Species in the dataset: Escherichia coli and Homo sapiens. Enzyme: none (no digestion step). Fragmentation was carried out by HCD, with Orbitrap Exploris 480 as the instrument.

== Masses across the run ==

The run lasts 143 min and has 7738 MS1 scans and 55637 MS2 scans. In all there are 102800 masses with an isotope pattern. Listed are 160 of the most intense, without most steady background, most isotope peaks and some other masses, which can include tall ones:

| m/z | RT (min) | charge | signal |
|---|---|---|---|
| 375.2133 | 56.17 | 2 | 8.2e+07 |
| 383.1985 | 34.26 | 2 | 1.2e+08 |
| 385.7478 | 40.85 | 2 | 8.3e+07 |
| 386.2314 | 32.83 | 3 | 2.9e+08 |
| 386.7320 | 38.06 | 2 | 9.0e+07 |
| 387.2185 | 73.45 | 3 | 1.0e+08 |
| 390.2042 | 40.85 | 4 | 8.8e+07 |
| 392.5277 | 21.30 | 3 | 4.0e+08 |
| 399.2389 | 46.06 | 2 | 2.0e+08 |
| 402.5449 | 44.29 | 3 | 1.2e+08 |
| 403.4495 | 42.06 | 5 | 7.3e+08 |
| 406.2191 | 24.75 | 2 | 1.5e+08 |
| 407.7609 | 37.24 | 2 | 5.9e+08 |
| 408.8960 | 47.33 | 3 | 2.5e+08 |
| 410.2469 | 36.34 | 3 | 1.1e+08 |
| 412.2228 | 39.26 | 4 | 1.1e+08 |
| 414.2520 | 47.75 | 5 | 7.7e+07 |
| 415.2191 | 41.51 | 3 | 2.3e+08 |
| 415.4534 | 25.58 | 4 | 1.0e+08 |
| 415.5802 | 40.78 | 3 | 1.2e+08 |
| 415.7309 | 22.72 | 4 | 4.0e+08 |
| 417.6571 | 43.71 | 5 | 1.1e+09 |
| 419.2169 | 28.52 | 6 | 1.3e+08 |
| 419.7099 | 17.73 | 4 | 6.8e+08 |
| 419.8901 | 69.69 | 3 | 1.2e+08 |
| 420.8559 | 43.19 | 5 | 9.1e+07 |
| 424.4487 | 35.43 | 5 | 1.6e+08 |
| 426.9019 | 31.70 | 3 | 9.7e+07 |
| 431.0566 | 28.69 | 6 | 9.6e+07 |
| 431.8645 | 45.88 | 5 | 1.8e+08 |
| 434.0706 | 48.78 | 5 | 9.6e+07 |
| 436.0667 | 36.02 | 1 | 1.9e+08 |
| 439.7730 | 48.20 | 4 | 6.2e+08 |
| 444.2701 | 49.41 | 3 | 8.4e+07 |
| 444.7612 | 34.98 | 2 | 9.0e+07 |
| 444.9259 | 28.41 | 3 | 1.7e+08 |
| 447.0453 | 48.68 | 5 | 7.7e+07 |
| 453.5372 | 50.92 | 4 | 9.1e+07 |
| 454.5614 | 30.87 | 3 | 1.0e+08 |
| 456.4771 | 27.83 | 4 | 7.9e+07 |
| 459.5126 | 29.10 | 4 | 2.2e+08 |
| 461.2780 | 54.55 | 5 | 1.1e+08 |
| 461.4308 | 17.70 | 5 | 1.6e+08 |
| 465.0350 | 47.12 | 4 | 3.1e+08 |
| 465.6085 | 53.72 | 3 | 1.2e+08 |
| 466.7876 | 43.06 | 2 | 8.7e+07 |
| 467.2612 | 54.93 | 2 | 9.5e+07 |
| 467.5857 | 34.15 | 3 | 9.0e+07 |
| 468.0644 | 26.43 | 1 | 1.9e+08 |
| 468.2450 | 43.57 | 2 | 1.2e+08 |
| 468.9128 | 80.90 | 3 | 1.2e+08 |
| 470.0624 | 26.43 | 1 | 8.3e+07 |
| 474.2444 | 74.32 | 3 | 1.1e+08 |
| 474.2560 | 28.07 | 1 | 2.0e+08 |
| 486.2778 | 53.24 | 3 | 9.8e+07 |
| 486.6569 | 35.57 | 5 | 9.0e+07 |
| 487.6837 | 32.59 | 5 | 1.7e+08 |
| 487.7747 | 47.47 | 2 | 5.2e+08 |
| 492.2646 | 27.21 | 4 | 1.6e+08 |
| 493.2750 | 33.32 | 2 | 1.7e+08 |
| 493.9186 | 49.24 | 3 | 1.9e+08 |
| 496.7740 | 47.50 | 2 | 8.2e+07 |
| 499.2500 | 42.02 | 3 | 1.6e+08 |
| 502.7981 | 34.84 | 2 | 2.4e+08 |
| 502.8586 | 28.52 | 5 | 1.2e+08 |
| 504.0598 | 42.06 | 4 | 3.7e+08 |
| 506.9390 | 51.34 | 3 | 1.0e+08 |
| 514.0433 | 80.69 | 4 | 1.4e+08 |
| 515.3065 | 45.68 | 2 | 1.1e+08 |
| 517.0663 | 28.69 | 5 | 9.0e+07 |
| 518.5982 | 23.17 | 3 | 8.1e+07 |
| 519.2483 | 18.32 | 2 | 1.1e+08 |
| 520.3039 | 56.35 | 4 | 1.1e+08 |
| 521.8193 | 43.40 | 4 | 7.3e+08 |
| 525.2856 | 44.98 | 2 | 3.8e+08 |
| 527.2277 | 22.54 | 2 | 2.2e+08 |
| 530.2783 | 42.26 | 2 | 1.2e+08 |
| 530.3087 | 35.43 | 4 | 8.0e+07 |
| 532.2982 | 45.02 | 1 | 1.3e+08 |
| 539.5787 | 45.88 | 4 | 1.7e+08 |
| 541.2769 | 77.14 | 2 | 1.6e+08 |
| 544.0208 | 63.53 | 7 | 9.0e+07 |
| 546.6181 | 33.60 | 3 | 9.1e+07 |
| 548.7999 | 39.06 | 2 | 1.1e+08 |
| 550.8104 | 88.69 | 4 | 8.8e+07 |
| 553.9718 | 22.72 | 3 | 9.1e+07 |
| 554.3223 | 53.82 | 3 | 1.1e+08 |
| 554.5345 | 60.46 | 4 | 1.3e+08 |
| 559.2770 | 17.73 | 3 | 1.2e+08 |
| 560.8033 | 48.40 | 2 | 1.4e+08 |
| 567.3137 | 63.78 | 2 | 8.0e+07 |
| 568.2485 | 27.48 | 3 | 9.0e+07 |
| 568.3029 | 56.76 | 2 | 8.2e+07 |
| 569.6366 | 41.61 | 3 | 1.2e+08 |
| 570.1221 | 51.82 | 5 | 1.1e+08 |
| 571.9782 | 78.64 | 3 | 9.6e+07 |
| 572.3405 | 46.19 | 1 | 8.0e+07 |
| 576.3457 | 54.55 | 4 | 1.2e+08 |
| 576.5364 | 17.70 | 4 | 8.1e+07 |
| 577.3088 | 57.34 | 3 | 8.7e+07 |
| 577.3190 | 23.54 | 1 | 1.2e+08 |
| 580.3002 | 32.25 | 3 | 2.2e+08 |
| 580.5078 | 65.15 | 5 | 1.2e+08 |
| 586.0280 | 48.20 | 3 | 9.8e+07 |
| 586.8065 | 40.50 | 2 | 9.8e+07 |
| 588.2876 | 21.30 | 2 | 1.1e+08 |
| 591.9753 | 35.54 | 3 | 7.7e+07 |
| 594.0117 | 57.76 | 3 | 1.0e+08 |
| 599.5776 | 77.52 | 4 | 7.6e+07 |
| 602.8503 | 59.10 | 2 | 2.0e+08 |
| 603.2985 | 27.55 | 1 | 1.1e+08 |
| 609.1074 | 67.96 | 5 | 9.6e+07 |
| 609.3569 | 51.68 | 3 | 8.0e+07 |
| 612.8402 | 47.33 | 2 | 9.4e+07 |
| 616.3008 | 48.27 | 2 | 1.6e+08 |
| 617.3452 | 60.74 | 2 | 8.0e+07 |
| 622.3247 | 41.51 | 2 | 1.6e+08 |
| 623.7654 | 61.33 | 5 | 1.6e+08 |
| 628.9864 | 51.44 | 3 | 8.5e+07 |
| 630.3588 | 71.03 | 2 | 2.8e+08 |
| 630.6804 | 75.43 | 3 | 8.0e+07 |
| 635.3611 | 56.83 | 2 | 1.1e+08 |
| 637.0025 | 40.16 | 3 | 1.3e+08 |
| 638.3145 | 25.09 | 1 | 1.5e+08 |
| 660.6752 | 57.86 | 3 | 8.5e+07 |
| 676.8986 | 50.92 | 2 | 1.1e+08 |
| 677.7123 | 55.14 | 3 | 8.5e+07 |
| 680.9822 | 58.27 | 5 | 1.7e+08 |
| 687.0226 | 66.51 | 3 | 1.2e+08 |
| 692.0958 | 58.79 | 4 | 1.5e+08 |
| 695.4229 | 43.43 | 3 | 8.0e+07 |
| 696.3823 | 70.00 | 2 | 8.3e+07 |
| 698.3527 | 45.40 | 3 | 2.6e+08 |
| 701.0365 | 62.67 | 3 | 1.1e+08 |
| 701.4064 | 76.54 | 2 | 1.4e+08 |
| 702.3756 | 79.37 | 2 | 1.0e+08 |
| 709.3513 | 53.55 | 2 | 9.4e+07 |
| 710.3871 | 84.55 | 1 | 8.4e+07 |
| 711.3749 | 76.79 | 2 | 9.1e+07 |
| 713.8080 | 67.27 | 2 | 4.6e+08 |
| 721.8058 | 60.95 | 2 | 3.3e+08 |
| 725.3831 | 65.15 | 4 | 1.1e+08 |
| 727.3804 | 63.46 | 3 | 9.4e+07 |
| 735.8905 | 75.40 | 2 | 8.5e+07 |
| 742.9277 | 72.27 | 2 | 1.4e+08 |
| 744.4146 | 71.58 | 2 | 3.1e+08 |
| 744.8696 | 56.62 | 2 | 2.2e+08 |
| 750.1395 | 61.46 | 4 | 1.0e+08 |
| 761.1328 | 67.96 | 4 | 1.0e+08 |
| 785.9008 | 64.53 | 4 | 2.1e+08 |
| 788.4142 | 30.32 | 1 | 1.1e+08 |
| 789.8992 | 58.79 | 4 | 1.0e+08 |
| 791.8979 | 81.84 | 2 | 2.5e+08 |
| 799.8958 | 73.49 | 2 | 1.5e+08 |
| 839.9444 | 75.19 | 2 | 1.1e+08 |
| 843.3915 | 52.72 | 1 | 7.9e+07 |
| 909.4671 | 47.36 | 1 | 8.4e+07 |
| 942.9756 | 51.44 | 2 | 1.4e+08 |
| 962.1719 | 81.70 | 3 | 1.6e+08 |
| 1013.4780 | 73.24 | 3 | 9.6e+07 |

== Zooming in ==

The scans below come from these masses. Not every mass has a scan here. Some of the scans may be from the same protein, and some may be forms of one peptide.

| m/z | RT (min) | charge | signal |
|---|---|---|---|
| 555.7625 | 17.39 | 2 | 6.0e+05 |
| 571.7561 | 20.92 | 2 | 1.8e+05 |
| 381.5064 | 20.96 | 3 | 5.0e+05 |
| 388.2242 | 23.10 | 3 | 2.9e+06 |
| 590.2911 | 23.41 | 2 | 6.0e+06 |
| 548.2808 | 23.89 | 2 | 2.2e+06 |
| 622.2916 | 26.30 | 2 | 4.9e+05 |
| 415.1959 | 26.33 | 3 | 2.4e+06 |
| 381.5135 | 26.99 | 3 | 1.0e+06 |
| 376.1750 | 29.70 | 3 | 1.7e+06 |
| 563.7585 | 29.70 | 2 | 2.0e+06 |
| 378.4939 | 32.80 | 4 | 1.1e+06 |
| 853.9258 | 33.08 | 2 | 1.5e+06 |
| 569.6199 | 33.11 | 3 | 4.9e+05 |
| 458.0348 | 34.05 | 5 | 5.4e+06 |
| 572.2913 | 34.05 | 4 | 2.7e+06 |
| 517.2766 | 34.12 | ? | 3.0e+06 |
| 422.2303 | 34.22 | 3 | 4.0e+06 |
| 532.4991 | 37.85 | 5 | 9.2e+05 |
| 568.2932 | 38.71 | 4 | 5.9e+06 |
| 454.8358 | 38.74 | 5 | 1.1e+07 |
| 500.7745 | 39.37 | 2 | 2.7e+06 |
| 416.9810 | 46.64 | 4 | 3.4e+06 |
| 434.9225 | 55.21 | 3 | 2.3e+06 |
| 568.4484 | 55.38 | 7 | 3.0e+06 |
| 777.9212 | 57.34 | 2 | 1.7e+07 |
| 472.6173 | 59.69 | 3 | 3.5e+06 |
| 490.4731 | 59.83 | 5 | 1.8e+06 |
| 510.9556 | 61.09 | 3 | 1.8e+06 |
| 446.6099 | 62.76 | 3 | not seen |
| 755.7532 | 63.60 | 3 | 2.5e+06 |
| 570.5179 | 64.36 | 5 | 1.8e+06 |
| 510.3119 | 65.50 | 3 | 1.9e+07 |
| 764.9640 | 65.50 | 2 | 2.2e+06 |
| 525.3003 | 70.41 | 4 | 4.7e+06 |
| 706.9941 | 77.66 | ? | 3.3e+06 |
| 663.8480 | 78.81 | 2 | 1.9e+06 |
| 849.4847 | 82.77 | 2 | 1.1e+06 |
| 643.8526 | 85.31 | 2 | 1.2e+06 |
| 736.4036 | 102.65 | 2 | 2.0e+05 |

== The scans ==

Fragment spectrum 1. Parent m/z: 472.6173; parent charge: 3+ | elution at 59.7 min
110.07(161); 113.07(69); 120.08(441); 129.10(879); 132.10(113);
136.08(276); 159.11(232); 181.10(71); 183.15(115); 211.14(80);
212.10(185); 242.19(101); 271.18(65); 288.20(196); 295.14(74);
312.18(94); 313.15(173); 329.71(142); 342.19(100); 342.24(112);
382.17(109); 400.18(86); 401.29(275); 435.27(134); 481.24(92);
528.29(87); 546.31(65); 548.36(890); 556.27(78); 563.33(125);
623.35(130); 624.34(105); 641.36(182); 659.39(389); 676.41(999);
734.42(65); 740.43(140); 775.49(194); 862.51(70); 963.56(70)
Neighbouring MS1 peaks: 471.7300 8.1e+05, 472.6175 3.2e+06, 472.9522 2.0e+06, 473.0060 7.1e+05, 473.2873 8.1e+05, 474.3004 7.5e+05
Best candidate: LKPNTSVQFLRL
Est. probability: 98%
Peak labels:
120.08: imm(F)
132.10: y(1)+
212.10: int(PN)
242.19: b(2)+
271.18: y(2)-NH3+
288.20: y(2)+
312.18: b(6)-H2O++
313.15: int(PNT)
400.18: int(PNTS)
401.29: y(3)+
435.27: b(4)-H2O+
548.36: y(4)+
623.35: b(6)-H2O+
641.36: b(6)+
659.39: y(5)-NH3+
676.41: y(5)+
740.43: b(7)+
775.49: y(6)+
862.51: y(7)+
963.56: y(8)+

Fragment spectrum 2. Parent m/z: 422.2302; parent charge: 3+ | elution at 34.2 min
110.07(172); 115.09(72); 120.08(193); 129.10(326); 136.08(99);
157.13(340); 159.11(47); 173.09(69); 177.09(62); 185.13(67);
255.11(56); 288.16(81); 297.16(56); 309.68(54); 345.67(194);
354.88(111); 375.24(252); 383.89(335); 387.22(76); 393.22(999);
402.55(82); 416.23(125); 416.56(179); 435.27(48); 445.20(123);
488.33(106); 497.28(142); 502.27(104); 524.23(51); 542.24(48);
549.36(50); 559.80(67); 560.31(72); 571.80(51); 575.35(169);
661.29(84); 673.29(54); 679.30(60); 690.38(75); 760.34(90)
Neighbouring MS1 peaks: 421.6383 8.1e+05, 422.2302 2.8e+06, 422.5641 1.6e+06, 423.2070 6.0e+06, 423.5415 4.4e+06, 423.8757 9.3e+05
Best candidate: DRFRDSILRS
Est. probability: 99%
Peak labels:
120.08: imm(F)
255.11: b(2)-NH3+
288.16: b(4)++
345.67: b(5)++
375.24: y(3)+
383.89: y(9)+++
416.23: prec-H2O+++
416.56: prec-NH3+++
488.33: y(4)+
497.28: y(8)++
502.27: b(8)++
571.80: b(9)-NH3++
575.35: y(5)+
690.38: y(6)+
760.34: b(6)-NH3+

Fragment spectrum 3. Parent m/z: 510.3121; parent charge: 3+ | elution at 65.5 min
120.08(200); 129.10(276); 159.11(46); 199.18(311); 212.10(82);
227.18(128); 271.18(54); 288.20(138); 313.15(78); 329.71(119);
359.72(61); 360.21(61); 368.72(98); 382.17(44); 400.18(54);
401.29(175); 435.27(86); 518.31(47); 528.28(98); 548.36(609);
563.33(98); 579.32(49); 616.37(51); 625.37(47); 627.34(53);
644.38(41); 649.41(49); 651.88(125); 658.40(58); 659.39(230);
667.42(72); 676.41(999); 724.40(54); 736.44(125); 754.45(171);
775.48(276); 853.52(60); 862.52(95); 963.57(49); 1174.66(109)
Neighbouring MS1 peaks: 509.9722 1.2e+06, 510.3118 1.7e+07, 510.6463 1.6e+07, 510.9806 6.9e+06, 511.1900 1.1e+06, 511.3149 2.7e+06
Against scan 1, the neutral mass is about 113.08 Da heavier. Shared peaks include that scan's y(2)+, y(3)+, y(4)+, y(5)+, y(6)+, y(7)+ and y(8)+. Moved by the same mass: scan 1's b(6)+ to 754.45 (b(7)+ here), b(7)+ to 853.52 (b(8)+ here).
Best candidate: LLKPNTSVQFLRL
Est. probability: 99%
Peak labels:
120.08: imm(F)
199.18: a(2)+
212.10: int(PN)
227.18: b(2)+
271.18: y(2)-NH3+
288.20: y(2)+
313.15: int(PNT)
368.72: b(7)-H2O++
400.18: int(PNTS)
401.29: y(3)+
548.36: y(4)+
579.32: y(10)-NH3++
649.41: b(6)-H2O+
651.88: y(11)++
659.39: y(5)-NH3+
667.42: b(6)+
676.41: y(5)+
736.44: b(7)-H2O+
754.45: b(7)+
775.48: y(6)+
853.52: b(8)+
862.52: y(7)+
963.57: y(8)+
1174.66: y(10)+

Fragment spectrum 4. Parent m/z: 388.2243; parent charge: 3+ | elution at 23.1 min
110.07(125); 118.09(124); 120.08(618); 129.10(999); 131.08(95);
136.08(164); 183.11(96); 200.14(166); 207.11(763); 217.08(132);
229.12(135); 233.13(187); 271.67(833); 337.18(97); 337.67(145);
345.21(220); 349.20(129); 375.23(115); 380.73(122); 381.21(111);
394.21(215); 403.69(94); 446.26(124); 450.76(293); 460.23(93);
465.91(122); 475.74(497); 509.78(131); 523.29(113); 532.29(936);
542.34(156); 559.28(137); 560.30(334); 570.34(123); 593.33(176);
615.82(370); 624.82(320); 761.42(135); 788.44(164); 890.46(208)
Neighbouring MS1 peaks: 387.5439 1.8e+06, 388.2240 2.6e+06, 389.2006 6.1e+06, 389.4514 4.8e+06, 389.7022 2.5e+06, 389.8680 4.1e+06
Best candidate: RKEGVFAKEV
Est. probability: 90%
Peak labels:
118.09: y(1)+
120.08: imm(F)
229.12: y(2)-H2O+
375.23: y(3)+
446.26: y(4)+
523.29: b(9)++
542.34: a(5)+
570.34: b(5)+
593.33: y(5)+
788.44: b(7)+

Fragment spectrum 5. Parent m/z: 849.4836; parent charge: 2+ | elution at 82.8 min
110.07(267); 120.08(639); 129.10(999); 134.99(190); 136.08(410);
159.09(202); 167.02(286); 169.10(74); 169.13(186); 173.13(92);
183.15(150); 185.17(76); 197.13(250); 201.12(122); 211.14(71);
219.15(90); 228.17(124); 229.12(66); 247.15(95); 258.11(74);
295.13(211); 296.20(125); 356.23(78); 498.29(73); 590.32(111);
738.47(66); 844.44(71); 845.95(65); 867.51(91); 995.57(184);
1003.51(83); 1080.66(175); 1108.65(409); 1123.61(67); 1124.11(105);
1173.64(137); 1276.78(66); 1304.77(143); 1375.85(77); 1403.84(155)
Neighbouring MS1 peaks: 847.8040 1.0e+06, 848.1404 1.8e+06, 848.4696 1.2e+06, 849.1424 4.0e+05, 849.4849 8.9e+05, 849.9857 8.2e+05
Best candidate: ARALGLGVEQLPVVFE
Est. probability: 90%
Peak labels:
120.08: imm(F)
295.13: y(2)+
296.20: int(PVV)
498.29: b(10)++
590.32: y(5)+
867.51: b(9)+
995.57: b(10)+
1080.66: a(11)+
1108.65: b(11)+
1276.78: a(13)+
1304.77: b(13)+
1375.85: a(14)+
1403.84: b(14)+

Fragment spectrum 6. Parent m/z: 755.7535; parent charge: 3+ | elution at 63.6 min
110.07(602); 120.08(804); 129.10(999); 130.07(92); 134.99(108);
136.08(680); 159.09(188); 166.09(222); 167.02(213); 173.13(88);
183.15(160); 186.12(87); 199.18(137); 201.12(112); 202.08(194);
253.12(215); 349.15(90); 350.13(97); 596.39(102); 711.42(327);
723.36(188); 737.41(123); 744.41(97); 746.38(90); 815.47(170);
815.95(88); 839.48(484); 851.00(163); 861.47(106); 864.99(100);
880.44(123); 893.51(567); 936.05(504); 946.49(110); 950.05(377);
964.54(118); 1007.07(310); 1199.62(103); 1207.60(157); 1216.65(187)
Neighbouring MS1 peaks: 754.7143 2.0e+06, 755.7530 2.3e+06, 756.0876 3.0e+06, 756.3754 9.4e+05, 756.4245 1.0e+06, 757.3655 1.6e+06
Best candidate: RLQVVDQPLPVRGGNVGINSF
Est. probability: 99%
Peak labels:
120.08: imm(F)
166.09: y(1)+
202.08: int(NS)
253.12: y(2)+
349.15: y(3)-H2O+
350.13: y(3)-NH3+
596.39: b(5)+
711.42: b(6)+
815.47: b(15)++
839.48: b(7)+
864.99: b(16)++
893.51: b(17)++
950.05: b(18)++
1007.07: b(19)++
1199.62: y(12)-NH3+
1216.65: y(12)+

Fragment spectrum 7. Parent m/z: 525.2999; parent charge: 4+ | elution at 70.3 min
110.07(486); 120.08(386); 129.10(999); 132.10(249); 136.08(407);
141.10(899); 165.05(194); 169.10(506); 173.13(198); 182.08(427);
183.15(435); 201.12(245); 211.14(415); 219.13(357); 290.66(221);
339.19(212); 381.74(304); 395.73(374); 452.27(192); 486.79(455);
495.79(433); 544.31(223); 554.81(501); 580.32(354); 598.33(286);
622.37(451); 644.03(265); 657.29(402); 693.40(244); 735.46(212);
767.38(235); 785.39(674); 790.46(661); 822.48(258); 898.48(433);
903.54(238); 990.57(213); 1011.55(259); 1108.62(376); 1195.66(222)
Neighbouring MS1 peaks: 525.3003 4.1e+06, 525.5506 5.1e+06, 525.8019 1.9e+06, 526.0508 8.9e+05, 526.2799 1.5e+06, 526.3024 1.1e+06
Best candidate: PAPRGTPLISPLIKWDHSL
Est. probability: 99%
Peak labels:
110.07: imm(H)
132.10: y(1)+
141.10: a(2)+
169.10: b(2)+
183.15: int(PL-CO)
201.12: y(2)-H2O+
211.14: int(PL)
219.13: y(2)+
290.66: b(6)++
339.19: b(7)++
395.73: b(8)++
452.27: b(9)++
486.79: b(10)-H2O++
495.79: b(10)++
544.31: b(11)++
554.81: y(9)++
580.32: b(6)+
598.33: y(10)++
622.37: int(PRGTPL)
644.03: y(17)+++
657.29: y(5)+
767.38: y(6)-H2O+
785.39: y(6)+
790.46: b(8)+
898.48: y(7)+
903.54: b(9)+
990.57: b(10)+
1011.55: y(8)+
1108.62: y(9)+
1195.66: y(10)+

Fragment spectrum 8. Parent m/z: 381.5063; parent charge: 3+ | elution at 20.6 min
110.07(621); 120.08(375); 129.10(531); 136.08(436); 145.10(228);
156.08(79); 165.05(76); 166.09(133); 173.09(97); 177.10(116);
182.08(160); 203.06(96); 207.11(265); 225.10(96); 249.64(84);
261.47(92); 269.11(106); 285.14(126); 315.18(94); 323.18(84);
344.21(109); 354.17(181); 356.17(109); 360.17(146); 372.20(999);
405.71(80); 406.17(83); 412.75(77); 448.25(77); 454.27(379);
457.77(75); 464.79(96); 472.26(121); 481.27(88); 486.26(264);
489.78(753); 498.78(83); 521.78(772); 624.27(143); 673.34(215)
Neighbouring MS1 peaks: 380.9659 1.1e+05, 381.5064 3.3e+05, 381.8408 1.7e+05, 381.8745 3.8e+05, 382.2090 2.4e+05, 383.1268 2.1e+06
Best candidate: RTGGM(ox)AFHSY
Est. probability: 99%
Peak labels:
110.07: imm(H)
120.08: imm(F)
136.08: imm(Y)
182.08: y(1)+
269.11: y(2)+
315.18: b(3)+
356.17: int(AFH)
360.17: prec-CH4SO+++
372.20: b(4)+
406.17: y(3)+
673.34: b(7)-CH4SO+

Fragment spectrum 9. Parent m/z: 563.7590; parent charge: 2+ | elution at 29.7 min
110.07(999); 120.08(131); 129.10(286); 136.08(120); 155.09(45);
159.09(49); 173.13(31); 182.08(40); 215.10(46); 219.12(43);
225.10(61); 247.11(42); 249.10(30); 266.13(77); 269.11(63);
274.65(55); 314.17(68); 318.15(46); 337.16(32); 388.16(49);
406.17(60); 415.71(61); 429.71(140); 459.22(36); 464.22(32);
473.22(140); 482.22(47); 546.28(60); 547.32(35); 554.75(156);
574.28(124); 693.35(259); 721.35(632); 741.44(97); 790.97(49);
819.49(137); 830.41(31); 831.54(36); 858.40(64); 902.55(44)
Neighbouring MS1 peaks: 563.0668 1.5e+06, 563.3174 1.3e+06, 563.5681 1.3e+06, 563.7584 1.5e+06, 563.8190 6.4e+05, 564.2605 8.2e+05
Compared with scan 8, the neutral mass is about 15.99 Da lighter. Shared peaks include that scan's y(1)+, y(2)+ and y(3)+.
Best candidate: RTGGMAFHSY
Est. probability: 90%
Peak labels:
110.07: imm(H)
120.08: imm(F)
136.08: imm(Y)
182.08: y(1)+
225.10: int(HS)
269.11: y(2)+
388.16: y(3)-H2O+
406.17: y(3)+
429.71: b(8)++
464.22: b(9)-H2O++
473.22: b(9)++
554.75: prec-H2O++
574.28: b(6)+
693.35: a(7)+
721.35: b(7)+
830.41: a(8)+
858.40: b(8)+

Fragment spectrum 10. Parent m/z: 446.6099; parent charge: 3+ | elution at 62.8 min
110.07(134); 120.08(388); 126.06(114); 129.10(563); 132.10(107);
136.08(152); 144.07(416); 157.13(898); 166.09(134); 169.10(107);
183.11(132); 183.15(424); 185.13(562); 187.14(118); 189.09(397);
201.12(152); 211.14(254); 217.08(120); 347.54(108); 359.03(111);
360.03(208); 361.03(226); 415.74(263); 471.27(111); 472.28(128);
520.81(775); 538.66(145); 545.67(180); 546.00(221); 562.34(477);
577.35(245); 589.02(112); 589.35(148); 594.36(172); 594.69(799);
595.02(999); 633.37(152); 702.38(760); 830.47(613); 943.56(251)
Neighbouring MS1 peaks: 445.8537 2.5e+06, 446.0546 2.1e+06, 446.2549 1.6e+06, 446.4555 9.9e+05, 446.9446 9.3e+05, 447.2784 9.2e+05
Best candidate: ALLPLKGLEERV
Est. probability: 90%
Peak labels:
157.13: a(2)+
185.13: b(2)+
347.54: y(9)+++
415.74: y(7)++
472.28: y(8)++
520.81: y(9)++
577.35: y(10)++
702.38: y(6)+
830.47: y(7)+
943.56: y(8)+

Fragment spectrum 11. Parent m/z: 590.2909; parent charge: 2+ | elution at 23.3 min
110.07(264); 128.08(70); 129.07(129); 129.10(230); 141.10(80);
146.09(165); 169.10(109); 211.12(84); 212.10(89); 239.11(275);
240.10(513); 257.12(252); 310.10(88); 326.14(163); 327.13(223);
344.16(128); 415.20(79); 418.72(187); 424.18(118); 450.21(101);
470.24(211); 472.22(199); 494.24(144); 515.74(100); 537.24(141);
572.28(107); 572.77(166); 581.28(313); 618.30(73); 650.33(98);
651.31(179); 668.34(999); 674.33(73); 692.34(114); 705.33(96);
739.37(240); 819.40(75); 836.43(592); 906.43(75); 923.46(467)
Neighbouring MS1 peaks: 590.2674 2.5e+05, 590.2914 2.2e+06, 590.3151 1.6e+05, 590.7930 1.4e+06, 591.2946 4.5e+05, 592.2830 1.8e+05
Best candidate: QQSPAPTHNSL
Est. probability: 99%
Peak labels:
110.07: imm(H)
141.10: int(PA-CO)
169.10: int(PA)
239.11: b(2)-H2O+
240.10: b(2)-NH3+
257.12: b(2)+
326.14: b(3)-H2O+
327.13: b(3)-NH3+
344.16: b(3)+
415.20: b(8)-H2O++
418.72: y(8)++
424.18: b(4)-NH3+
450.21: int(PTHN)
470.24: y(4)+
472.22: b(9)-H2O++
494.24: b(5)-H2O+
515.74: b(10)-H2O++
537.24: int(PTHNS)
581.28: prec-H2O++
618.30: int(PAPTHN)
650.33: y(6)-H2O+
651.31: y(6)-NH3+
668.34: y(6)+
692.34: b(7)-H2O+
739.37: y(7)+
819.40: y(8)-NH3+
836.43: y(8)+
906.43: y(9)-NH3+
923.46: y(9)+

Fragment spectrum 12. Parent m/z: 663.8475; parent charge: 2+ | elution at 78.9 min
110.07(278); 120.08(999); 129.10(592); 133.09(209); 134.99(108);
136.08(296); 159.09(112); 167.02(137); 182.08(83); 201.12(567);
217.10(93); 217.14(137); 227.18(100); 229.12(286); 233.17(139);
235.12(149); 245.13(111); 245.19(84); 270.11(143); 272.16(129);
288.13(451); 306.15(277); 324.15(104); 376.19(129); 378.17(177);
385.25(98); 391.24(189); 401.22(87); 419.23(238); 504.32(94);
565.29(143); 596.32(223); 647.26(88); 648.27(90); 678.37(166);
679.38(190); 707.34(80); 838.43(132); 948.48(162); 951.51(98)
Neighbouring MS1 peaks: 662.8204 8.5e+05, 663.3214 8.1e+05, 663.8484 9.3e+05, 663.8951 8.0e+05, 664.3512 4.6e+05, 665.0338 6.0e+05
Best candidate: DLFLNQPHMVL
Est. probability: 90%
Peak labels:
110.07: imm(H)
120.08: imm(F)
201.12: a(2)+
229.12: b(2)+
376.19: b(3)+
596.32: y(5)+
838.43: y(7)+
951.51: y(8)+
Likely co-fragmented peptide: HWQILPGDPFD, charge 2, m/z 662.82; its peaks: b(2)+ 324.15, y(3)+ 378.17, b(4)+ 565.29, y(6)+ 647.26, b(5)+ 678.37

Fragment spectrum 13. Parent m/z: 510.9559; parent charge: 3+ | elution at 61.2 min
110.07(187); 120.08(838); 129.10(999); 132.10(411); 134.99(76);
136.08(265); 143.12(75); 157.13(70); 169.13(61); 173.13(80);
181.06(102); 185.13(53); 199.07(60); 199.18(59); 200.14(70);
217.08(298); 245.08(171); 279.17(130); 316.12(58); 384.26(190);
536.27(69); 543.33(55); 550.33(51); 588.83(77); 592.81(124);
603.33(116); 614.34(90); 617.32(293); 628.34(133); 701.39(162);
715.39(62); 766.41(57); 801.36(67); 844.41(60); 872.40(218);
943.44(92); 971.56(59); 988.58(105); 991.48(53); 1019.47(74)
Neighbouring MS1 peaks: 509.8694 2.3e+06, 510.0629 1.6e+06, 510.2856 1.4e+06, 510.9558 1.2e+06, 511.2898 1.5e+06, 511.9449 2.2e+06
Best candidate: DEAVKPFGLKVSQL
Est. probability: 90%
Peak labels:
120.08: imm(F)
132.10: y(1)+
217.08: a(2)+
245.08: b(2)+
279.17: y(5)-NH3++
316.12: b(3)+
543.33: int(PFGLK)
550.33: y(10)-NH3++
971.56: y(9)-NH3+
988.58: y(9)+

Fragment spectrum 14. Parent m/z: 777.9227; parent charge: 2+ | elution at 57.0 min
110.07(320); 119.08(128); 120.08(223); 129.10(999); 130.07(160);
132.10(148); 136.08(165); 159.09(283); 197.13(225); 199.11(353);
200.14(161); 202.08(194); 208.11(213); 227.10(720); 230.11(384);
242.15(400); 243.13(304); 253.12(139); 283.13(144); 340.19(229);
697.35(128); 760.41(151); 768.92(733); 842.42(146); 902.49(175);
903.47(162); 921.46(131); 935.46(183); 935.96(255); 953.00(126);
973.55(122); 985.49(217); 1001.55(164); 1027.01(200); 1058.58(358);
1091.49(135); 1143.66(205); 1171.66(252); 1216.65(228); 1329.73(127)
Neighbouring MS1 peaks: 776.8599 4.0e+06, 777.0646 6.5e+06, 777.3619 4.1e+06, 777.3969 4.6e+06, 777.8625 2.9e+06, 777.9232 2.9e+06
Best candidate: QPLPVRGGNVGINSF
Est. probability: 60%
Peak labels:
120.08: imm(F)
208.11: b(2)-H2O+
253.12: y(2)+
768.92: prec-H2O++
902.49: b(9)-NH3+
1001.55: b(10)-NH3+
1058.58: b(11)-NH3+
1171.66: b(12)-NH3+
1216.65: y(12)+
1329.73: y(13)+

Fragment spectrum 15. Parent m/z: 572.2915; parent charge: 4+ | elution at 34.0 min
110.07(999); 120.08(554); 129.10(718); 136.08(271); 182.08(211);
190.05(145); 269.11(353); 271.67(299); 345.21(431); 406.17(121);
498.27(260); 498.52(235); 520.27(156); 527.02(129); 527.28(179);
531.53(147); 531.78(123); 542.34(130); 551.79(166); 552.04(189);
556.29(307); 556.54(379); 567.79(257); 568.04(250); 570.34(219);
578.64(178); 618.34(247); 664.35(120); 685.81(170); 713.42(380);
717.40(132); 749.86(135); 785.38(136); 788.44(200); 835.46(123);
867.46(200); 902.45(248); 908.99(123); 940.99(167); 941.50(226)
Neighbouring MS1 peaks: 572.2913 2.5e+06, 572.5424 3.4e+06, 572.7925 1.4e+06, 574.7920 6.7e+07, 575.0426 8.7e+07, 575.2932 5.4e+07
Best candidate: RKEGVFAKEVRTGGM(ox)AFHSY
Est. probability: 90%
Peak labels:
110.07: imm(H)
120.08: imm(F)
136.08: imm(Y)
182.08: y(1)+
269.11: y(2)+
542.34: a(5)+
556.29: prec-CH4SO++++
556.54: prec-CH4SO++++ iso1
567.79: prec-H2O++++
568.04: prec-NH3++++
570.34: b(5)+
578.64: b(16)+++
685.81: y(12)++
717.40: b(6)+
749.86: y(13)++
785.38: y(14)++
788.44: b(7)+
867.46: b(16)++
940.99: b(17)++
941.50: b(17)++ iso1

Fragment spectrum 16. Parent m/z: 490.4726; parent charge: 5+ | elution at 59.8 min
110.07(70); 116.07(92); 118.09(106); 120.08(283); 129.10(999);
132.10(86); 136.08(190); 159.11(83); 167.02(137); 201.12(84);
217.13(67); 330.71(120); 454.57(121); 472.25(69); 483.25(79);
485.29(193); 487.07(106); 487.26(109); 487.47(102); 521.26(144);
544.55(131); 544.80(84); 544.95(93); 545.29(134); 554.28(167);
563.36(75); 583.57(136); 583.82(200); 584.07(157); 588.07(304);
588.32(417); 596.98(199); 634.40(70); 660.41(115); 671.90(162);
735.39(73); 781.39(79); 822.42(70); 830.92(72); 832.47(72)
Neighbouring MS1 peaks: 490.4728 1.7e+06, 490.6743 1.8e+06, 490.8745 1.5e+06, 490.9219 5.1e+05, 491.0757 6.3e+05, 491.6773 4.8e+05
Best candidate: DRFRDSILRSDEAVKPFGLKV
Est. probability: 90%
Peak labels:
118.09: y(1)+
120.08: imm(F)
330.71: y(6)++
454.57: b(11)+++
472.25: int(RDSI)
487.07: prec-NH3^5
521.26: b(13)+++
554.28: b(14)+++
563.36: y(5)+
596.98: b(15)+++
660.41: y(6)+
781.39: b(13)++
822.42: b(14)-NH3++
830.92: b(14)++

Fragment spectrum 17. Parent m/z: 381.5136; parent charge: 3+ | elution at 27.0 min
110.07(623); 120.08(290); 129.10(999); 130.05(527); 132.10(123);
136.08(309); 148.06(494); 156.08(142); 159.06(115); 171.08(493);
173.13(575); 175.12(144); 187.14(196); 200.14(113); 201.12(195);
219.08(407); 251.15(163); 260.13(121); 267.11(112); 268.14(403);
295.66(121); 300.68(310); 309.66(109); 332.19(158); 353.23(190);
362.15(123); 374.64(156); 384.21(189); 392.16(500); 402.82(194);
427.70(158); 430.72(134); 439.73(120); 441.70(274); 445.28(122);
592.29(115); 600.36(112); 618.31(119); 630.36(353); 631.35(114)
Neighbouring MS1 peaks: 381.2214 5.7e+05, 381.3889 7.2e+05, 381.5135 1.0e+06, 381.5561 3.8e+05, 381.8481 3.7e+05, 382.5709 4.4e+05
Best candidate: DMEHNRVLE
Est. probability: 99%
Peak labels:
110.07: imm(H)
130.05: y(1)-H2O+
148.06: y(1)+
219.08: a(2)+
384.21: y(6)++
392.16: b(6)++
439.73: y(7)-H2O++
441.70: b(7)++
630.36: y(5)+

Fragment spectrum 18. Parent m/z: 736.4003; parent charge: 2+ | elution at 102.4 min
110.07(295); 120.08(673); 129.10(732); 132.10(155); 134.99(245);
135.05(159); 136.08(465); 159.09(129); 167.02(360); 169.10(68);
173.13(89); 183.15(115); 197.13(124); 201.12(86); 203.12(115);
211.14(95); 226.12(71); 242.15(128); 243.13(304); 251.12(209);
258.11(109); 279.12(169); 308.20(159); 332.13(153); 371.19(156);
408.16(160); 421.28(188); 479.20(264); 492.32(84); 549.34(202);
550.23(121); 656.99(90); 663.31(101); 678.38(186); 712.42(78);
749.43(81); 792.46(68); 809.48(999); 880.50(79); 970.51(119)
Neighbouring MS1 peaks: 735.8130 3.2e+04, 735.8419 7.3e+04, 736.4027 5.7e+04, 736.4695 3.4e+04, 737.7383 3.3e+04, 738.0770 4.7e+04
Best candidate: FMEAIAPPLLQEL
Est. probability: 98%
Peak labels:
120.08: imm(F)
132.10: y(1)+
169.10: int(AP)
183.15: int(PL-CO)
211.14: int(PL)
242.15: int(LQ)
243.13: y(2)-H2O+
251.12: a(2)+
258.11: int(QE)
279.12: b(2)+
308.20: int(PPL)
332.13: int(MEA)
371.19: y(3)-H2O+
408.16: b(3)+
421.28: int(PPLL)
479.20: b(4)+
549.34: int(PPLLQ)
663.31: b(6)+
678.38: int(PPLLQE)
712.42: y(6)+
809.48: y(7)+
970.51: b(9)+

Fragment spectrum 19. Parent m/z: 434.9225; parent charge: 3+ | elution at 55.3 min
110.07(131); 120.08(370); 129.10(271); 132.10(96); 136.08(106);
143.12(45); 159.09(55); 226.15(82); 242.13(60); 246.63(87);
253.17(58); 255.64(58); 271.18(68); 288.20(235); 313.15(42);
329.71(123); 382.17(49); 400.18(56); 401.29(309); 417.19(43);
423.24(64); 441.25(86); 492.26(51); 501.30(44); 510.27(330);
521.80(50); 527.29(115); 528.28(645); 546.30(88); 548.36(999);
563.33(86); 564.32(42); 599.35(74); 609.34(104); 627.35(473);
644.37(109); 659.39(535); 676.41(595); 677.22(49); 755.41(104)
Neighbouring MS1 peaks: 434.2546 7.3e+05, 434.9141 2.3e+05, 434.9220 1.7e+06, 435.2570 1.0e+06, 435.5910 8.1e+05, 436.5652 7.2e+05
Compared with scan 1, this peptide measures about 113.08 Da lighter. The peaks in common include that scan's y(1)+, y(2)+, y(3)+, y(4)+ and y(5)+. Shifted by that mass: that scan's b(6)+ to 528.28 (b(5)+ here), b(7)+ to 627.35 (b(6)+ here).
Best candidate: KPNTSVQFLRL
Est. probability: 99%
Peak labels:
120.08: imm(F)
132.10: y(1)+
226.15: b(2)+
255.64: b(5)-H2O++
271.18: y(2)-NH3+
288.20: y(2)+
400.18: int(PNTS)
401.29: y(3)+
423.24: b(4)-H2O+
441.25: b(4)+
510.27: b(5)-H2O+
528.28: b(5)+
548.36: y(4)+
599.35: a(6)+
609.34: b(6)-H2O+
627.35: b(6)+
659.39: y(5)-NH3+
676.41: y(5)+
755.41: b(7)+

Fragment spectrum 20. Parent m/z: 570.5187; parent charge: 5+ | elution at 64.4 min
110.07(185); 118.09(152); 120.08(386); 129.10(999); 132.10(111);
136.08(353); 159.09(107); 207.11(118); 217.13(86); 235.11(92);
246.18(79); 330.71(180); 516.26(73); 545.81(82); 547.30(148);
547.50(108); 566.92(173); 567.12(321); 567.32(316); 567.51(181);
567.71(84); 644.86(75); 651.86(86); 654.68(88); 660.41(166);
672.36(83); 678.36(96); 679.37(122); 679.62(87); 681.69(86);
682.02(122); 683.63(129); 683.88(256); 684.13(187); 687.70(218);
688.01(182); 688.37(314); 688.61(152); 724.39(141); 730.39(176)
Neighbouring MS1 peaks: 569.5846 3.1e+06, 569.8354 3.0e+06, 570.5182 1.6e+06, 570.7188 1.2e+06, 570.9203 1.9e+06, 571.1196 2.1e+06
Relative to scan 16, this peptide measures about 400.23 Da heavier. The peaks in common include scan 16's y(1)+, y(6)+ and y(6)++. Shifted by that mass, divided by the ion's charge: that scan's b(13)+++ to 654.68 (b(16)+++ here), b(14)+++ to 687.70 (b(17)+++ here), b(15)+++ to 730.39 (b(18)+++ here).
Best candidate: MRLDRFRDSILRSDEAVKPFGLKV
Est. probability: 90%
Peak labels:
118.09: y(1)+
120.08: imm(F)
246.18: y(2)+
330.71: y(6)++
516.26: b(4)+
566.92: prec-H2O^5
567.12: prec-NH3^5
567.32: prec-NH3^5 iso1
567.51: prec-NH3^5 iso2
567.71: prec-NH3^5 iso3
654.68: b(16)+++
660.41: y(6)+
672.36: b(5)+
687.70: b(17)+++
730.39: b(18)+++

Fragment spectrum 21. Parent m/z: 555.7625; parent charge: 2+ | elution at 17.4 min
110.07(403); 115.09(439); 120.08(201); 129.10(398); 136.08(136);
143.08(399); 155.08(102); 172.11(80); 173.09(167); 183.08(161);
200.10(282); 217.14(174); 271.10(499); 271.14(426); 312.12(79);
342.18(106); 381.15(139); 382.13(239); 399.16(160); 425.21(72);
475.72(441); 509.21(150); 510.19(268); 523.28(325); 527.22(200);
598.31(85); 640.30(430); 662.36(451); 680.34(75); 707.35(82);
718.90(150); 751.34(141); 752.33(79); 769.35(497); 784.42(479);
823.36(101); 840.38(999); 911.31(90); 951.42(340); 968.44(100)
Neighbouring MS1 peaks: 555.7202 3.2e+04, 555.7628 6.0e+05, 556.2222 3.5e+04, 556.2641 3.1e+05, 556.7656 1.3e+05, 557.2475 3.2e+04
Best candidate: AAQAELQQHD
Est. probability: 99%
Peak labels:
110.07: imm(H)
115.09: a(2)+
143.08: b(2)+
172.11: int(AQ-CO)
200.10: int(AQ)
271.10: y(2)+
271.14: b(3)+
342.18: b(4)+
381.15: y(3)-H2O+
382.13: y(3)-NH3+
399.16: y(3)+
475.72: y(8)-H2O++
509.21: y(4)-H2O+
510.19: y(4)-NH3+
527.22: y(4)+
640.30: y(5)+
751.34: y(6)-H2O+
752.33: y(6)-NH3+
769.35: y(6)+
823.36: y(7)-NH3+
840.38: y(7)+
951.42: y(8)-NH3+
968.44: y(8)+

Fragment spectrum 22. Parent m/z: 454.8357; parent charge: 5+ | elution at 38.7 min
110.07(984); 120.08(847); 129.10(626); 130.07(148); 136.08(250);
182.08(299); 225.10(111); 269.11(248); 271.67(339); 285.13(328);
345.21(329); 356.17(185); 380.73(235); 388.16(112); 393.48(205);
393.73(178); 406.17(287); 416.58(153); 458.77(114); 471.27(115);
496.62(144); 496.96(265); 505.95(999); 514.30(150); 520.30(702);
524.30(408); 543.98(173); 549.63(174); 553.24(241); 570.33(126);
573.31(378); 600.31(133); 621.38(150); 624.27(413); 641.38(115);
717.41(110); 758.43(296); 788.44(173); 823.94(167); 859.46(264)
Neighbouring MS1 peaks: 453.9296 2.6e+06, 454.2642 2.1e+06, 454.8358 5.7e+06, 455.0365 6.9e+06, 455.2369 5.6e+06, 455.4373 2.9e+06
Against scan 15, the neutral mass is about 15.99 Da lighter. Recurring here: scan 15's b(5)+, b(6)+, b(7)+, y(1)+ and y(2)+. Moved by the same mass, divided by the ion's charge: that scan's b(16)++ to 859.46, b(16)+++ to 573.31.
Best candidate: RKEGVFAKEVRTGGMAFHSY
Est. probability: 99%
Peak labels:
110.07: imm(H)
120.08: imm(F)
136.08: imm(Y)
182.08: y(1)+
225.10: int(HS)
269.11: y(2)+
285.13: int(FH)
356.17: int(AFH)
388.16: y(3)-H2O+
406.17: y(3)+
458.77: b(8)++
471.27: b(4)+
505.95: b(14)+++
549.63: b(15)+++
553.24: y(4)+
570.33: b(5)+
573.31: b(16)+++
624.27: y(5)+
717.41: b(6)+
758.43: b(14)++
788.44: b(7)+
823.94: b(15)++
859.46: b(16)++

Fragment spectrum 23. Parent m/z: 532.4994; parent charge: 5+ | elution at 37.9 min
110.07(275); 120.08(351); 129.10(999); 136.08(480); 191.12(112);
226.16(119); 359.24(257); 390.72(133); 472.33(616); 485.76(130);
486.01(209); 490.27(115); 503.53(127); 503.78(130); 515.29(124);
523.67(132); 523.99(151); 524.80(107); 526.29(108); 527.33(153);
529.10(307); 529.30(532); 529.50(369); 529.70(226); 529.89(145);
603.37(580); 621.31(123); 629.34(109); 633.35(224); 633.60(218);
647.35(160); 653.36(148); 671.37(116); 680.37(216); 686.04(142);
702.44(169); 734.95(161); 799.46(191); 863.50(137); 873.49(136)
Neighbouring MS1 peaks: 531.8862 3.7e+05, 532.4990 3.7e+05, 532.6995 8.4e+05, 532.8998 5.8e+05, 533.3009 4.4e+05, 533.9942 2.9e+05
Best candidate: KLRAAEQYTPKAKYHGNVMLLRA
Est. probability: 90%
Peak labels:
110.07: imm(H)
136.08: imm(Y)
359.24: y(3)+
390.72: b(7)-NH3++
472.33: y(4)+
490.27: int(YTPK)
529.10: prec-NH3^5
529.30: prec-NH3^5 iso1
529.50: prec-NH3^5 iso2
529.70: prec-NH3^5 iso3
603.37: y(5)+
686.04: b(18)+++
702.44: y(6)+
799.46: y(14)++
873.49: y(8)+

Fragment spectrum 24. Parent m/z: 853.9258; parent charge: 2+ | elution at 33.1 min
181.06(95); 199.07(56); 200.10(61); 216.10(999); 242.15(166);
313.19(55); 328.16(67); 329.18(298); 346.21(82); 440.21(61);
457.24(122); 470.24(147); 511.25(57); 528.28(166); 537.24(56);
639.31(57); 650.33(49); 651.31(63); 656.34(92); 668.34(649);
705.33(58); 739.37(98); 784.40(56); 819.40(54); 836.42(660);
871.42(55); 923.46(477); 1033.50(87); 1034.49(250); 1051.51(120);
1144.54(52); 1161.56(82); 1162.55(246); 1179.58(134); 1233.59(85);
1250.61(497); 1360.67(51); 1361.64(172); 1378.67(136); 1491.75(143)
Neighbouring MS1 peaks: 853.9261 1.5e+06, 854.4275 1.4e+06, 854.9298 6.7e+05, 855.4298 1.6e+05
Against scan 11, this peptide measures about 527.27 Da heavier. Shared peaks include scan 11's y(4)+, y(6)+, y(7)+, y(8)+ and y(9)+. Shifted by that mass: scan 11's b(2)+ to 784.40 (b(7)+ here), b(3)+ to 871.42 (b(8)+ here).
Best candidate: SQLQAQQSPAPTHNSL
Est. probability: 99%
Peak labels:
199.07: b(2)-NH3+
200.10: int(QA)
216.10: b(2)+
242.15: int(QL)
313.19: int(LQA)
328.16: int(QAQ)
329.18: b(3)+
440.21: b(4)-NH3+
457.24: b(4)+
470.24: y(4)+
511.25: b(5)-NH3+
528.28: b(5)+
537.24: int(PTHNS)
639.31: b(6)-NH3+
650.33: y(6)-H2O+
651.31: y(6)-NH3+
656.34: b(6)+
668.34: y(6)+
739.37: y(7)+
784.40: b(7)+
819.40: y(8)-NH3+
836.42: y(8)+
871.42: b(8)+
923.46: y(9)+
1033.50: y(10)-H2O+
1034.49: y(10)-NH3+
1051.51: y(10)+
1161.56: y(11)-H2O+
1162.55: y(11)-NH3+
1179.58: y(11)+
1233.59: y(12)-NH3+
1250.61: y(12)+
1360.67: y(13)-H2O+
1361.64: y(13)-NH3+
1378.67: y(13)+
1491.75: y(14)+

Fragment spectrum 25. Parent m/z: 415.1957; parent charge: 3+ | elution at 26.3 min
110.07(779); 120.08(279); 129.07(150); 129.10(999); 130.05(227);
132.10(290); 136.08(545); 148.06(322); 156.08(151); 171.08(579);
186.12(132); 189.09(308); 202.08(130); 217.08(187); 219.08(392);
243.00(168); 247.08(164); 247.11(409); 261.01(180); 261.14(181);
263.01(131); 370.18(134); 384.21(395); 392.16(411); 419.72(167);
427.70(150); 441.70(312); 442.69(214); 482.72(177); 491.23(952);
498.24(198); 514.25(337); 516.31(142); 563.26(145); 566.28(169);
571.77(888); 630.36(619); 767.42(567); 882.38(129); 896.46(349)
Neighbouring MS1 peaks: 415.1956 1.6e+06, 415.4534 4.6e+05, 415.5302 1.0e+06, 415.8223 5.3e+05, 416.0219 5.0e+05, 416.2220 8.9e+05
Relative to scan 17, the neutral mass is about 101.05 Da heavier. The peaks in common include that scan's y(1)+, y(5)+ and y(6)++. Moved by the same mass, divided by the ion's charge: that scan's b(6)++ to 442.69 (b(7)++ here).
Best candidate: TDMEHNRVLE
Est. probability: 99%
Peak labels:
110.07: imm(H)
130.05: y(1)-H2O+
148.06: y(1)+
189.09: a(2)+
217.08: b(2)+
219.08: int(DM-CO)
247.08: int(DM)
261.14: y(2)+
384.21: y(6)++
442.69: b(7)++
514.25: y(8)++
516.31: y(4)+
563.26: y(9)-NH3++
571.77: y(9)++
630.36: y(5)+
767.42: y(6)+
896.46: y(7)+

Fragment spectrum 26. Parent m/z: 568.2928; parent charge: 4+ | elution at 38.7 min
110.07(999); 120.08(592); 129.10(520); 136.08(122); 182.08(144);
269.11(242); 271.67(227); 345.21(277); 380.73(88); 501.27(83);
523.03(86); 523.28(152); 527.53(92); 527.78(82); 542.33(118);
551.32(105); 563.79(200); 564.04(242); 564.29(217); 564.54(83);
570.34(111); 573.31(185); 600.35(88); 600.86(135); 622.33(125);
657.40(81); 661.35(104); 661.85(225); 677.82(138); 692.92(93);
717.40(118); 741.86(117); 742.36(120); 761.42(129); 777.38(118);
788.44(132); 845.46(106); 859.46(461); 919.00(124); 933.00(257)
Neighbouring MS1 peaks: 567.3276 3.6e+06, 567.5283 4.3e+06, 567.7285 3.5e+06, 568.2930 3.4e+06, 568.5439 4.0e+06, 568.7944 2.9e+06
The same neutral mass as scan 22, at another charge and at about the same time. The peaks in common include that scan's b(5)+, b(6)+, b(7)+, b(16)++, b(16)+++, y(1)+ and y(2)+.
Best candidate: RKEGVFAKEVRTGGMAFHSY
Est. probability: 90%
Peak labels:
110.07: imm(H)
120.08: imm(F)
136.08: imm(Y)
182.08: y(1)+
269.11: y(2)+
563.79: prec-H2O++++
564.04: prec-H2O++++ iso1
564.29: prec-H2O++++ iso2
570.34: b(5)+
573.31: b(16)+++
622.33: b(17)+++
677.82: y(12)++
717.40: b(6)+
741.86: y(13)++
742.36: y(13)++ iso1
777.38: y(14)++
788.44: b(7)+
859.46: b(16)++
933.00: b(17)++

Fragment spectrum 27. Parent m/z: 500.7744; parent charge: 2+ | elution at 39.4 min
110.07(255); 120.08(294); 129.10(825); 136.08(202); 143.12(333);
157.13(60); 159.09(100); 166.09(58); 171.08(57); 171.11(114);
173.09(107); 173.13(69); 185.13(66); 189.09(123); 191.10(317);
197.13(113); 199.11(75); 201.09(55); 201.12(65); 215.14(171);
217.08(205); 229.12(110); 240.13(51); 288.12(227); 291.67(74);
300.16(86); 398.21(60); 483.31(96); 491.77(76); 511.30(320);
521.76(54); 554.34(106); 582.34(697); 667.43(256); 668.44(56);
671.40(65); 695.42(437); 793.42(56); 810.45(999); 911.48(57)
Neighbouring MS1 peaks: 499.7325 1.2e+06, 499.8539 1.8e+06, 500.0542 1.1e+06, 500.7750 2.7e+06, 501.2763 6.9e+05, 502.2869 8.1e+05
Best candidate: RGPSIALDTA
Est. probability: 99%
Peak labels:
157.13: int(IA-CO)
173.09: y(2)-H2O+
173.13: int(SI-CO)
185.13: int(IA)
189.09: int(DT-CO)
191.10: y(2)+
201.12: int(SI)
217.08: int(DT)
229.12: int(LD)
288.12: y(3)-H2O+
291.67: b(6)++
300.16: int(ALD)
398.21: b(4)+
491.77: prec-H2O++
511.30: b(5)+
554.34: a(6)+
582.34: b(6)+
667.43: a(7)+
695.42: b(7)+
793.42: b(8)-NH3+
810.45: b(8)+
911.48: b(9)+

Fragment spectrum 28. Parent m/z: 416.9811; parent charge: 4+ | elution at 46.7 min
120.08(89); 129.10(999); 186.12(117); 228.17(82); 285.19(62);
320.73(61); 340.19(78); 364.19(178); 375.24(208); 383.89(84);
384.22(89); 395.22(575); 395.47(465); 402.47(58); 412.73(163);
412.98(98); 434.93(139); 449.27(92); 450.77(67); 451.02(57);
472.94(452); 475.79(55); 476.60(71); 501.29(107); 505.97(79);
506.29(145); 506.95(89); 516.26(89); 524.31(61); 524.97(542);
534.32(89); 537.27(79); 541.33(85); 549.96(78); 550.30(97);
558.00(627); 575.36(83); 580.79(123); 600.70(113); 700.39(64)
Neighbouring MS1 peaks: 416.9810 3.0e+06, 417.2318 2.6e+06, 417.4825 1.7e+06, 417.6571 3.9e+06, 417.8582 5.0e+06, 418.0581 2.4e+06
Compared with scan 2, the neutral mass is about 400.23 Da heavier. Recurring here: scan 2's y(3)+, y(5)+ and y(9)+++.
Best candidate: MRLDRFRDSILRS
Est. probability: 90%
Peak labels:
120.08: imm(F)
364.19: b(8)+++
375.24: y(3)+
383.89: y(9)+++
384.22: y(12)++++
412.73: prec-NH3++++
412.98: prec-NH3++++ iso1
516.26: b(4)+
537.27: b(8)-NH3++
575.36: y(5)+
580.79: b(9)-NH3++

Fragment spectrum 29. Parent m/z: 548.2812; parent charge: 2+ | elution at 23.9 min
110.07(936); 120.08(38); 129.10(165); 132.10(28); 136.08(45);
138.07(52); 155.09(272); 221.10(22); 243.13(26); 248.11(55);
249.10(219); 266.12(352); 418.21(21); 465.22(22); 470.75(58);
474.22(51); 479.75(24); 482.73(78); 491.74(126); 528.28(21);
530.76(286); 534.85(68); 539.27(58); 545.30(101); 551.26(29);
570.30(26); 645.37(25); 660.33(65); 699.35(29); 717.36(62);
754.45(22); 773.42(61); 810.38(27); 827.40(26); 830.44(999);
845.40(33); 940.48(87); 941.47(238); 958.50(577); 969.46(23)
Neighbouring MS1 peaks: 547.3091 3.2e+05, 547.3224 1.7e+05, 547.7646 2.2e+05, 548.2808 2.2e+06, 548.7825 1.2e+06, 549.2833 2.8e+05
Best candidate: HQGLDRQEL
Est. probability: 99%
Peak labels:
110.07: imm(H)
132.10: y(1)+
243.13: y(2)-H2O+
248.11: b(2)-H2O+
249.10: b(2)-NH3+
266.12: b(2)+
418.21: b(7)++
470.75: y(8)-H2O++
474.22: b(8)-NH3++
479.75: y(8)++
482.73: b(8)++
528.28: y(4)-NH3+
539.27: prec-H2O++
545.30: y(4)+
551.26: b(5)+
660.33: y(5)+
773.42: y(6)+
830.44: y(7)+
940.48: y(8)-H2O+
941.47: y(8)-NH3+
958.50: y(8)+

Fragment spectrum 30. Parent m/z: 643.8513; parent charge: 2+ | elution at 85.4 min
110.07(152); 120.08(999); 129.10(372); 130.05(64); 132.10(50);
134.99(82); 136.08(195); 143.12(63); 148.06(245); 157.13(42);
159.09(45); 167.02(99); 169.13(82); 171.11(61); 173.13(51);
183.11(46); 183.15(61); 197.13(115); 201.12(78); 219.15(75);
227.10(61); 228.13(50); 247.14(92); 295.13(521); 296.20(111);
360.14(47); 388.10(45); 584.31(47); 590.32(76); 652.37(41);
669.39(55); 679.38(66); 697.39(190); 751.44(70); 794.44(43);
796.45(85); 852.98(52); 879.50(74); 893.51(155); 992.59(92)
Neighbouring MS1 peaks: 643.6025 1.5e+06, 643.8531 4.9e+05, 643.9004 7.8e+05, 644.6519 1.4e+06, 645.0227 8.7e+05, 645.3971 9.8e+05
Relative to scan 5, the neutral mass is about 411.26 Da lighter. The peaks in common include scan 5's y(2)+ and y(5)+. Shifted by that mass: scan 5's b(10)+ to 584.31 (b(6)+ here), b(11)+ to 697.39 (b(7)+ here), b(13)+ to 893.51 (b(9)+ here), b(14)+ to 992.59 (b(10)+ here).
Best candidate: GLGVEQLPVVFE
Est. probability: 99%
Peak labels:
120.08: imm(F)
130.05: y(1)-H2O+
143.12: a(2)+
148.06: y(1)+
169.13: int(PV-CO)
171.11: b(2)+
197.13: int(PV)
228.13: b(3)+
247.14: int(VF)
295.13: y(2)+
296.20: int(PVV)
584.31: b(6)+
590.32: y(5)+
669.39: a(7)+
679.38: b(7)-H2O+
697.39: b(7)+
794.44: b(8)+
893.51: b(9)+
992.59: b(10)+

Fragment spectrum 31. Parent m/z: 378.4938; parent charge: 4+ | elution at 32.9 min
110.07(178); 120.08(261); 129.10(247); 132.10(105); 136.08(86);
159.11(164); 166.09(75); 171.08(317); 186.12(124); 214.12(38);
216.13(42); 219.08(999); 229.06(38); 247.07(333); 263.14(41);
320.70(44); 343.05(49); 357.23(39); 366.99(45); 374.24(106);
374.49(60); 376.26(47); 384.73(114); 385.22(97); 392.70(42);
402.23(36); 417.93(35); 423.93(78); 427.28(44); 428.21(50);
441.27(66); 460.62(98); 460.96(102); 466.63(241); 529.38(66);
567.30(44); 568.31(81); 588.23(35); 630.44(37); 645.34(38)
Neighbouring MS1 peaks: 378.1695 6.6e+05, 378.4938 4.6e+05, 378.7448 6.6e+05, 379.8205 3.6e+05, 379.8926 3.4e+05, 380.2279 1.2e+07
Best candidate: VREVRQLTLRKL
Est. probability: 99%
Peak labels:
120.08: b(2)-NH3++
132.10: y(1)+
320.70: b(5)++
357.23: a(3)+
374.24: prec-NH3++++
374.49: prec-NH3++++ iso1
376.26: y(9)+++
384.73: b(6)++
385.22: b(3)+
417.93: b(10)+++
441.27: b(7)++
460.62: b(11)+++
460.96: b(11)+++ iso1
529.38: y(4)+
630.44: y(5)+

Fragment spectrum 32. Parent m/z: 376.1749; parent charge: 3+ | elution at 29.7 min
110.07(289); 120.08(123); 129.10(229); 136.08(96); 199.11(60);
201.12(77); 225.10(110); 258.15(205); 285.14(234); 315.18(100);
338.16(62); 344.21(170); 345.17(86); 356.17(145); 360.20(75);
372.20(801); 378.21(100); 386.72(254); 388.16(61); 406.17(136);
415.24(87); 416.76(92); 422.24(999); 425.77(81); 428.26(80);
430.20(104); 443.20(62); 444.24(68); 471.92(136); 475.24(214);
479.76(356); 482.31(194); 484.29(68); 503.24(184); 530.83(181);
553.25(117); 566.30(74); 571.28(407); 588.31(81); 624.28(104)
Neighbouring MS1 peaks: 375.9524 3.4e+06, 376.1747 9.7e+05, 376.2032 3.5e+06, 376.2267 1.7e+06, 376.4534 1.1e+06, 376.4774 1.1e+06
Compared with scan 8, this peptide measures about 15.99 Da lighter. Shared peaks include that scan's b(3)+, b(4)+ and y(3)+.
Best candidate: RTGGMAFHSY
Est. probability: 99%
Peak labels:
110.07: imm(H)
120.08: imm(F)
136.08: imm(Y)
315.18: b(3)+
344.21: a(4)+
356.17: int(AFH)
372.20: b(4)+
388.16: y(3)-H2O+
406.17: y(3)+
443.20: int(AFHS)
475.24: a(5)+
503.24: b(5)+
553.25: y(4)+
624.28: y(5)+

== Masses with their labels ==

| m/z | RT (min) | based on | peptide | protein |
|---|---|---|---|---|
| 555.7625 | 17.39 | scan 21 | AAQAELQQHD | FASN |
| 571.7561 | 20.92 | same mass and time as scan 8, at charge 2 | RTGGM(ox)AFHSY | FASN |
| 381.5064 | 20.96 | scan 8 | RTGGM(ox)AFHSY | FASN |
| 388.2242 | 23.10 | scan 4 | RKEGVFAKEV | FASN |
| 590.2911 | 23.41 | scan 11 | QQSPAPTHNSL | FASN |
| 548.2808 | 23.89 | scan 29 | HQGLDRQEL | FASN |
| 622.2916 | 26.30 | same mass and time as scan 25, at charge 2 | TDMEHNRVLE | FASN |
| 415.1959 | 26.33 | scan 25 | TDMEHNRVLE | FASN |
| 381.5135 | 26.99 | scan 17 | DMEHNRVLE | FASN |
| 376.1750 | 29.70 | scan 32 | RTGGMAFHSY | FASN |
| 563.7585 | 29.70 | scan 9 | RTGGMAFHSY | FASN |
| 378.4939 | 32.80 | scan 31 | VREVRQLTLRKL | FASN |
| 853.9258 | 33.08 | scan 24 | SQLQAQQSPAPTHNSL | FASN |
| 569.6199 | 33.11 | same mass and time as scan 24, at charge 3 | SQLQAQQSPAPTHNSL | FASN |
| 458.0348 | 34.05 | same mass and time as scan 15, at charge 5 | RKEGVFAKEVRTGGM(ox)AFHSY | FASN |
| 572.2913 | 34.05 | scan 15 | RKEGVFAKEVRTGGM(ox)AFHSY | FASN |
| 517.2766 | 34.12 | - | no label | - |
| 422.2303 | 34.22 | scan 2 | DRFRDSILRS | FASN |
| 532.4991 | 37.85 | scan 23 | KLRAAEQYTPKAKYHGNVMLLRA | FASN |
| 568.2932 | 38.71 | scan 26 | RKEGVFAKEVRTGGMAFHSY | FASN |
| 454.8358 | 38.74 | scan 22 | RKEGVFAKEVRTGGMAFHSY | FASN |
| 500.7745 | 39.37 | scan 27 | RGPSIALDTA | FASN |
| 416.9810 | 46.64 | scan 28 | MRLDRFRDSILRS | FASN |
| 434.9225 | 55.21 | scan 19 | KPNTSVQFLRL | FASN |
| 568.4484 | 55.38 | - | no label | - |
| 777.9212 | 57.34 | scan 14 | QPLPVRGGNVGINSF (uncertain) | FASN, if the peptide is right |
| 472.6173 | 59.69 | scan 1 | LKPNTSVQFLRL | FASN |
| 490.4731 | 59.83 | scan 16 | DRFRDSILRSDEAVKPFGLKV | FASN |
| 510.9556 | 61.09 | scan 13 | DEAVKPFGLKVSQL | FASN |
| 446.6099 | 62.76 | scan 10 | ALLPLKGLEERV | FASN |
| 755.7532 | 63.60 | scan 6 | RLQVVDQPLPVRGGNVGINSF | FASN |
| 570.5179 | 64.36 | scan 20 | MRLDRFRDSILRSDEAVKPFGLKV | FASN |
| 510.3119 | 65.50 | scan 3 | LLKPNTSVQFLRL | FASN |
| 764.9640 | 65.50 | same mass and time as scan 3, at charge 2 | LLKPNTSVQFLRL | FASN |
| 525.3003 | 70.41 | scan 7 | PAPRGTPLISPLIKWDHSL | FASN |
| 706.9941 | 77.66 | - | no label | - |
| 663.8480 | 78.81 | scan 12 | DLFLNQPHMVL | FASN |
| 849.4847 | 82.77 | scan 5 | ARALGLGVEQLPVVFE | FASN |
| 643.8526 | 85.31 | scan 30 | GLGVEQLPVVFE | FASN |
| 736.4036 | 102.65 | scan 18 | FMEAIAPPLLQEL | FASN |

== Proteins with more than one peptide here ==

- Scans 1, 2, 3, 4, 5, 6, 7, 8, 9, 10, 11, 12, 13, 15, 16, 17, 18, 19, 20, 21, 22, 23, 24, 25, 26, 27, 28, 29, 30, 31 and 32: 27 peptides of Fatty acid synthase (FASN, P49327). These scans cover residues 151-160, 191-203, 373-393, 511-537, 666-698, 822-840, 900-915, 1282-1291, 2096-2106, 2176-2187, 2319-2334, 2376-2397, 2408-2416 and 2426-2448 of its 2511 residues. Scan 14 may belong here too.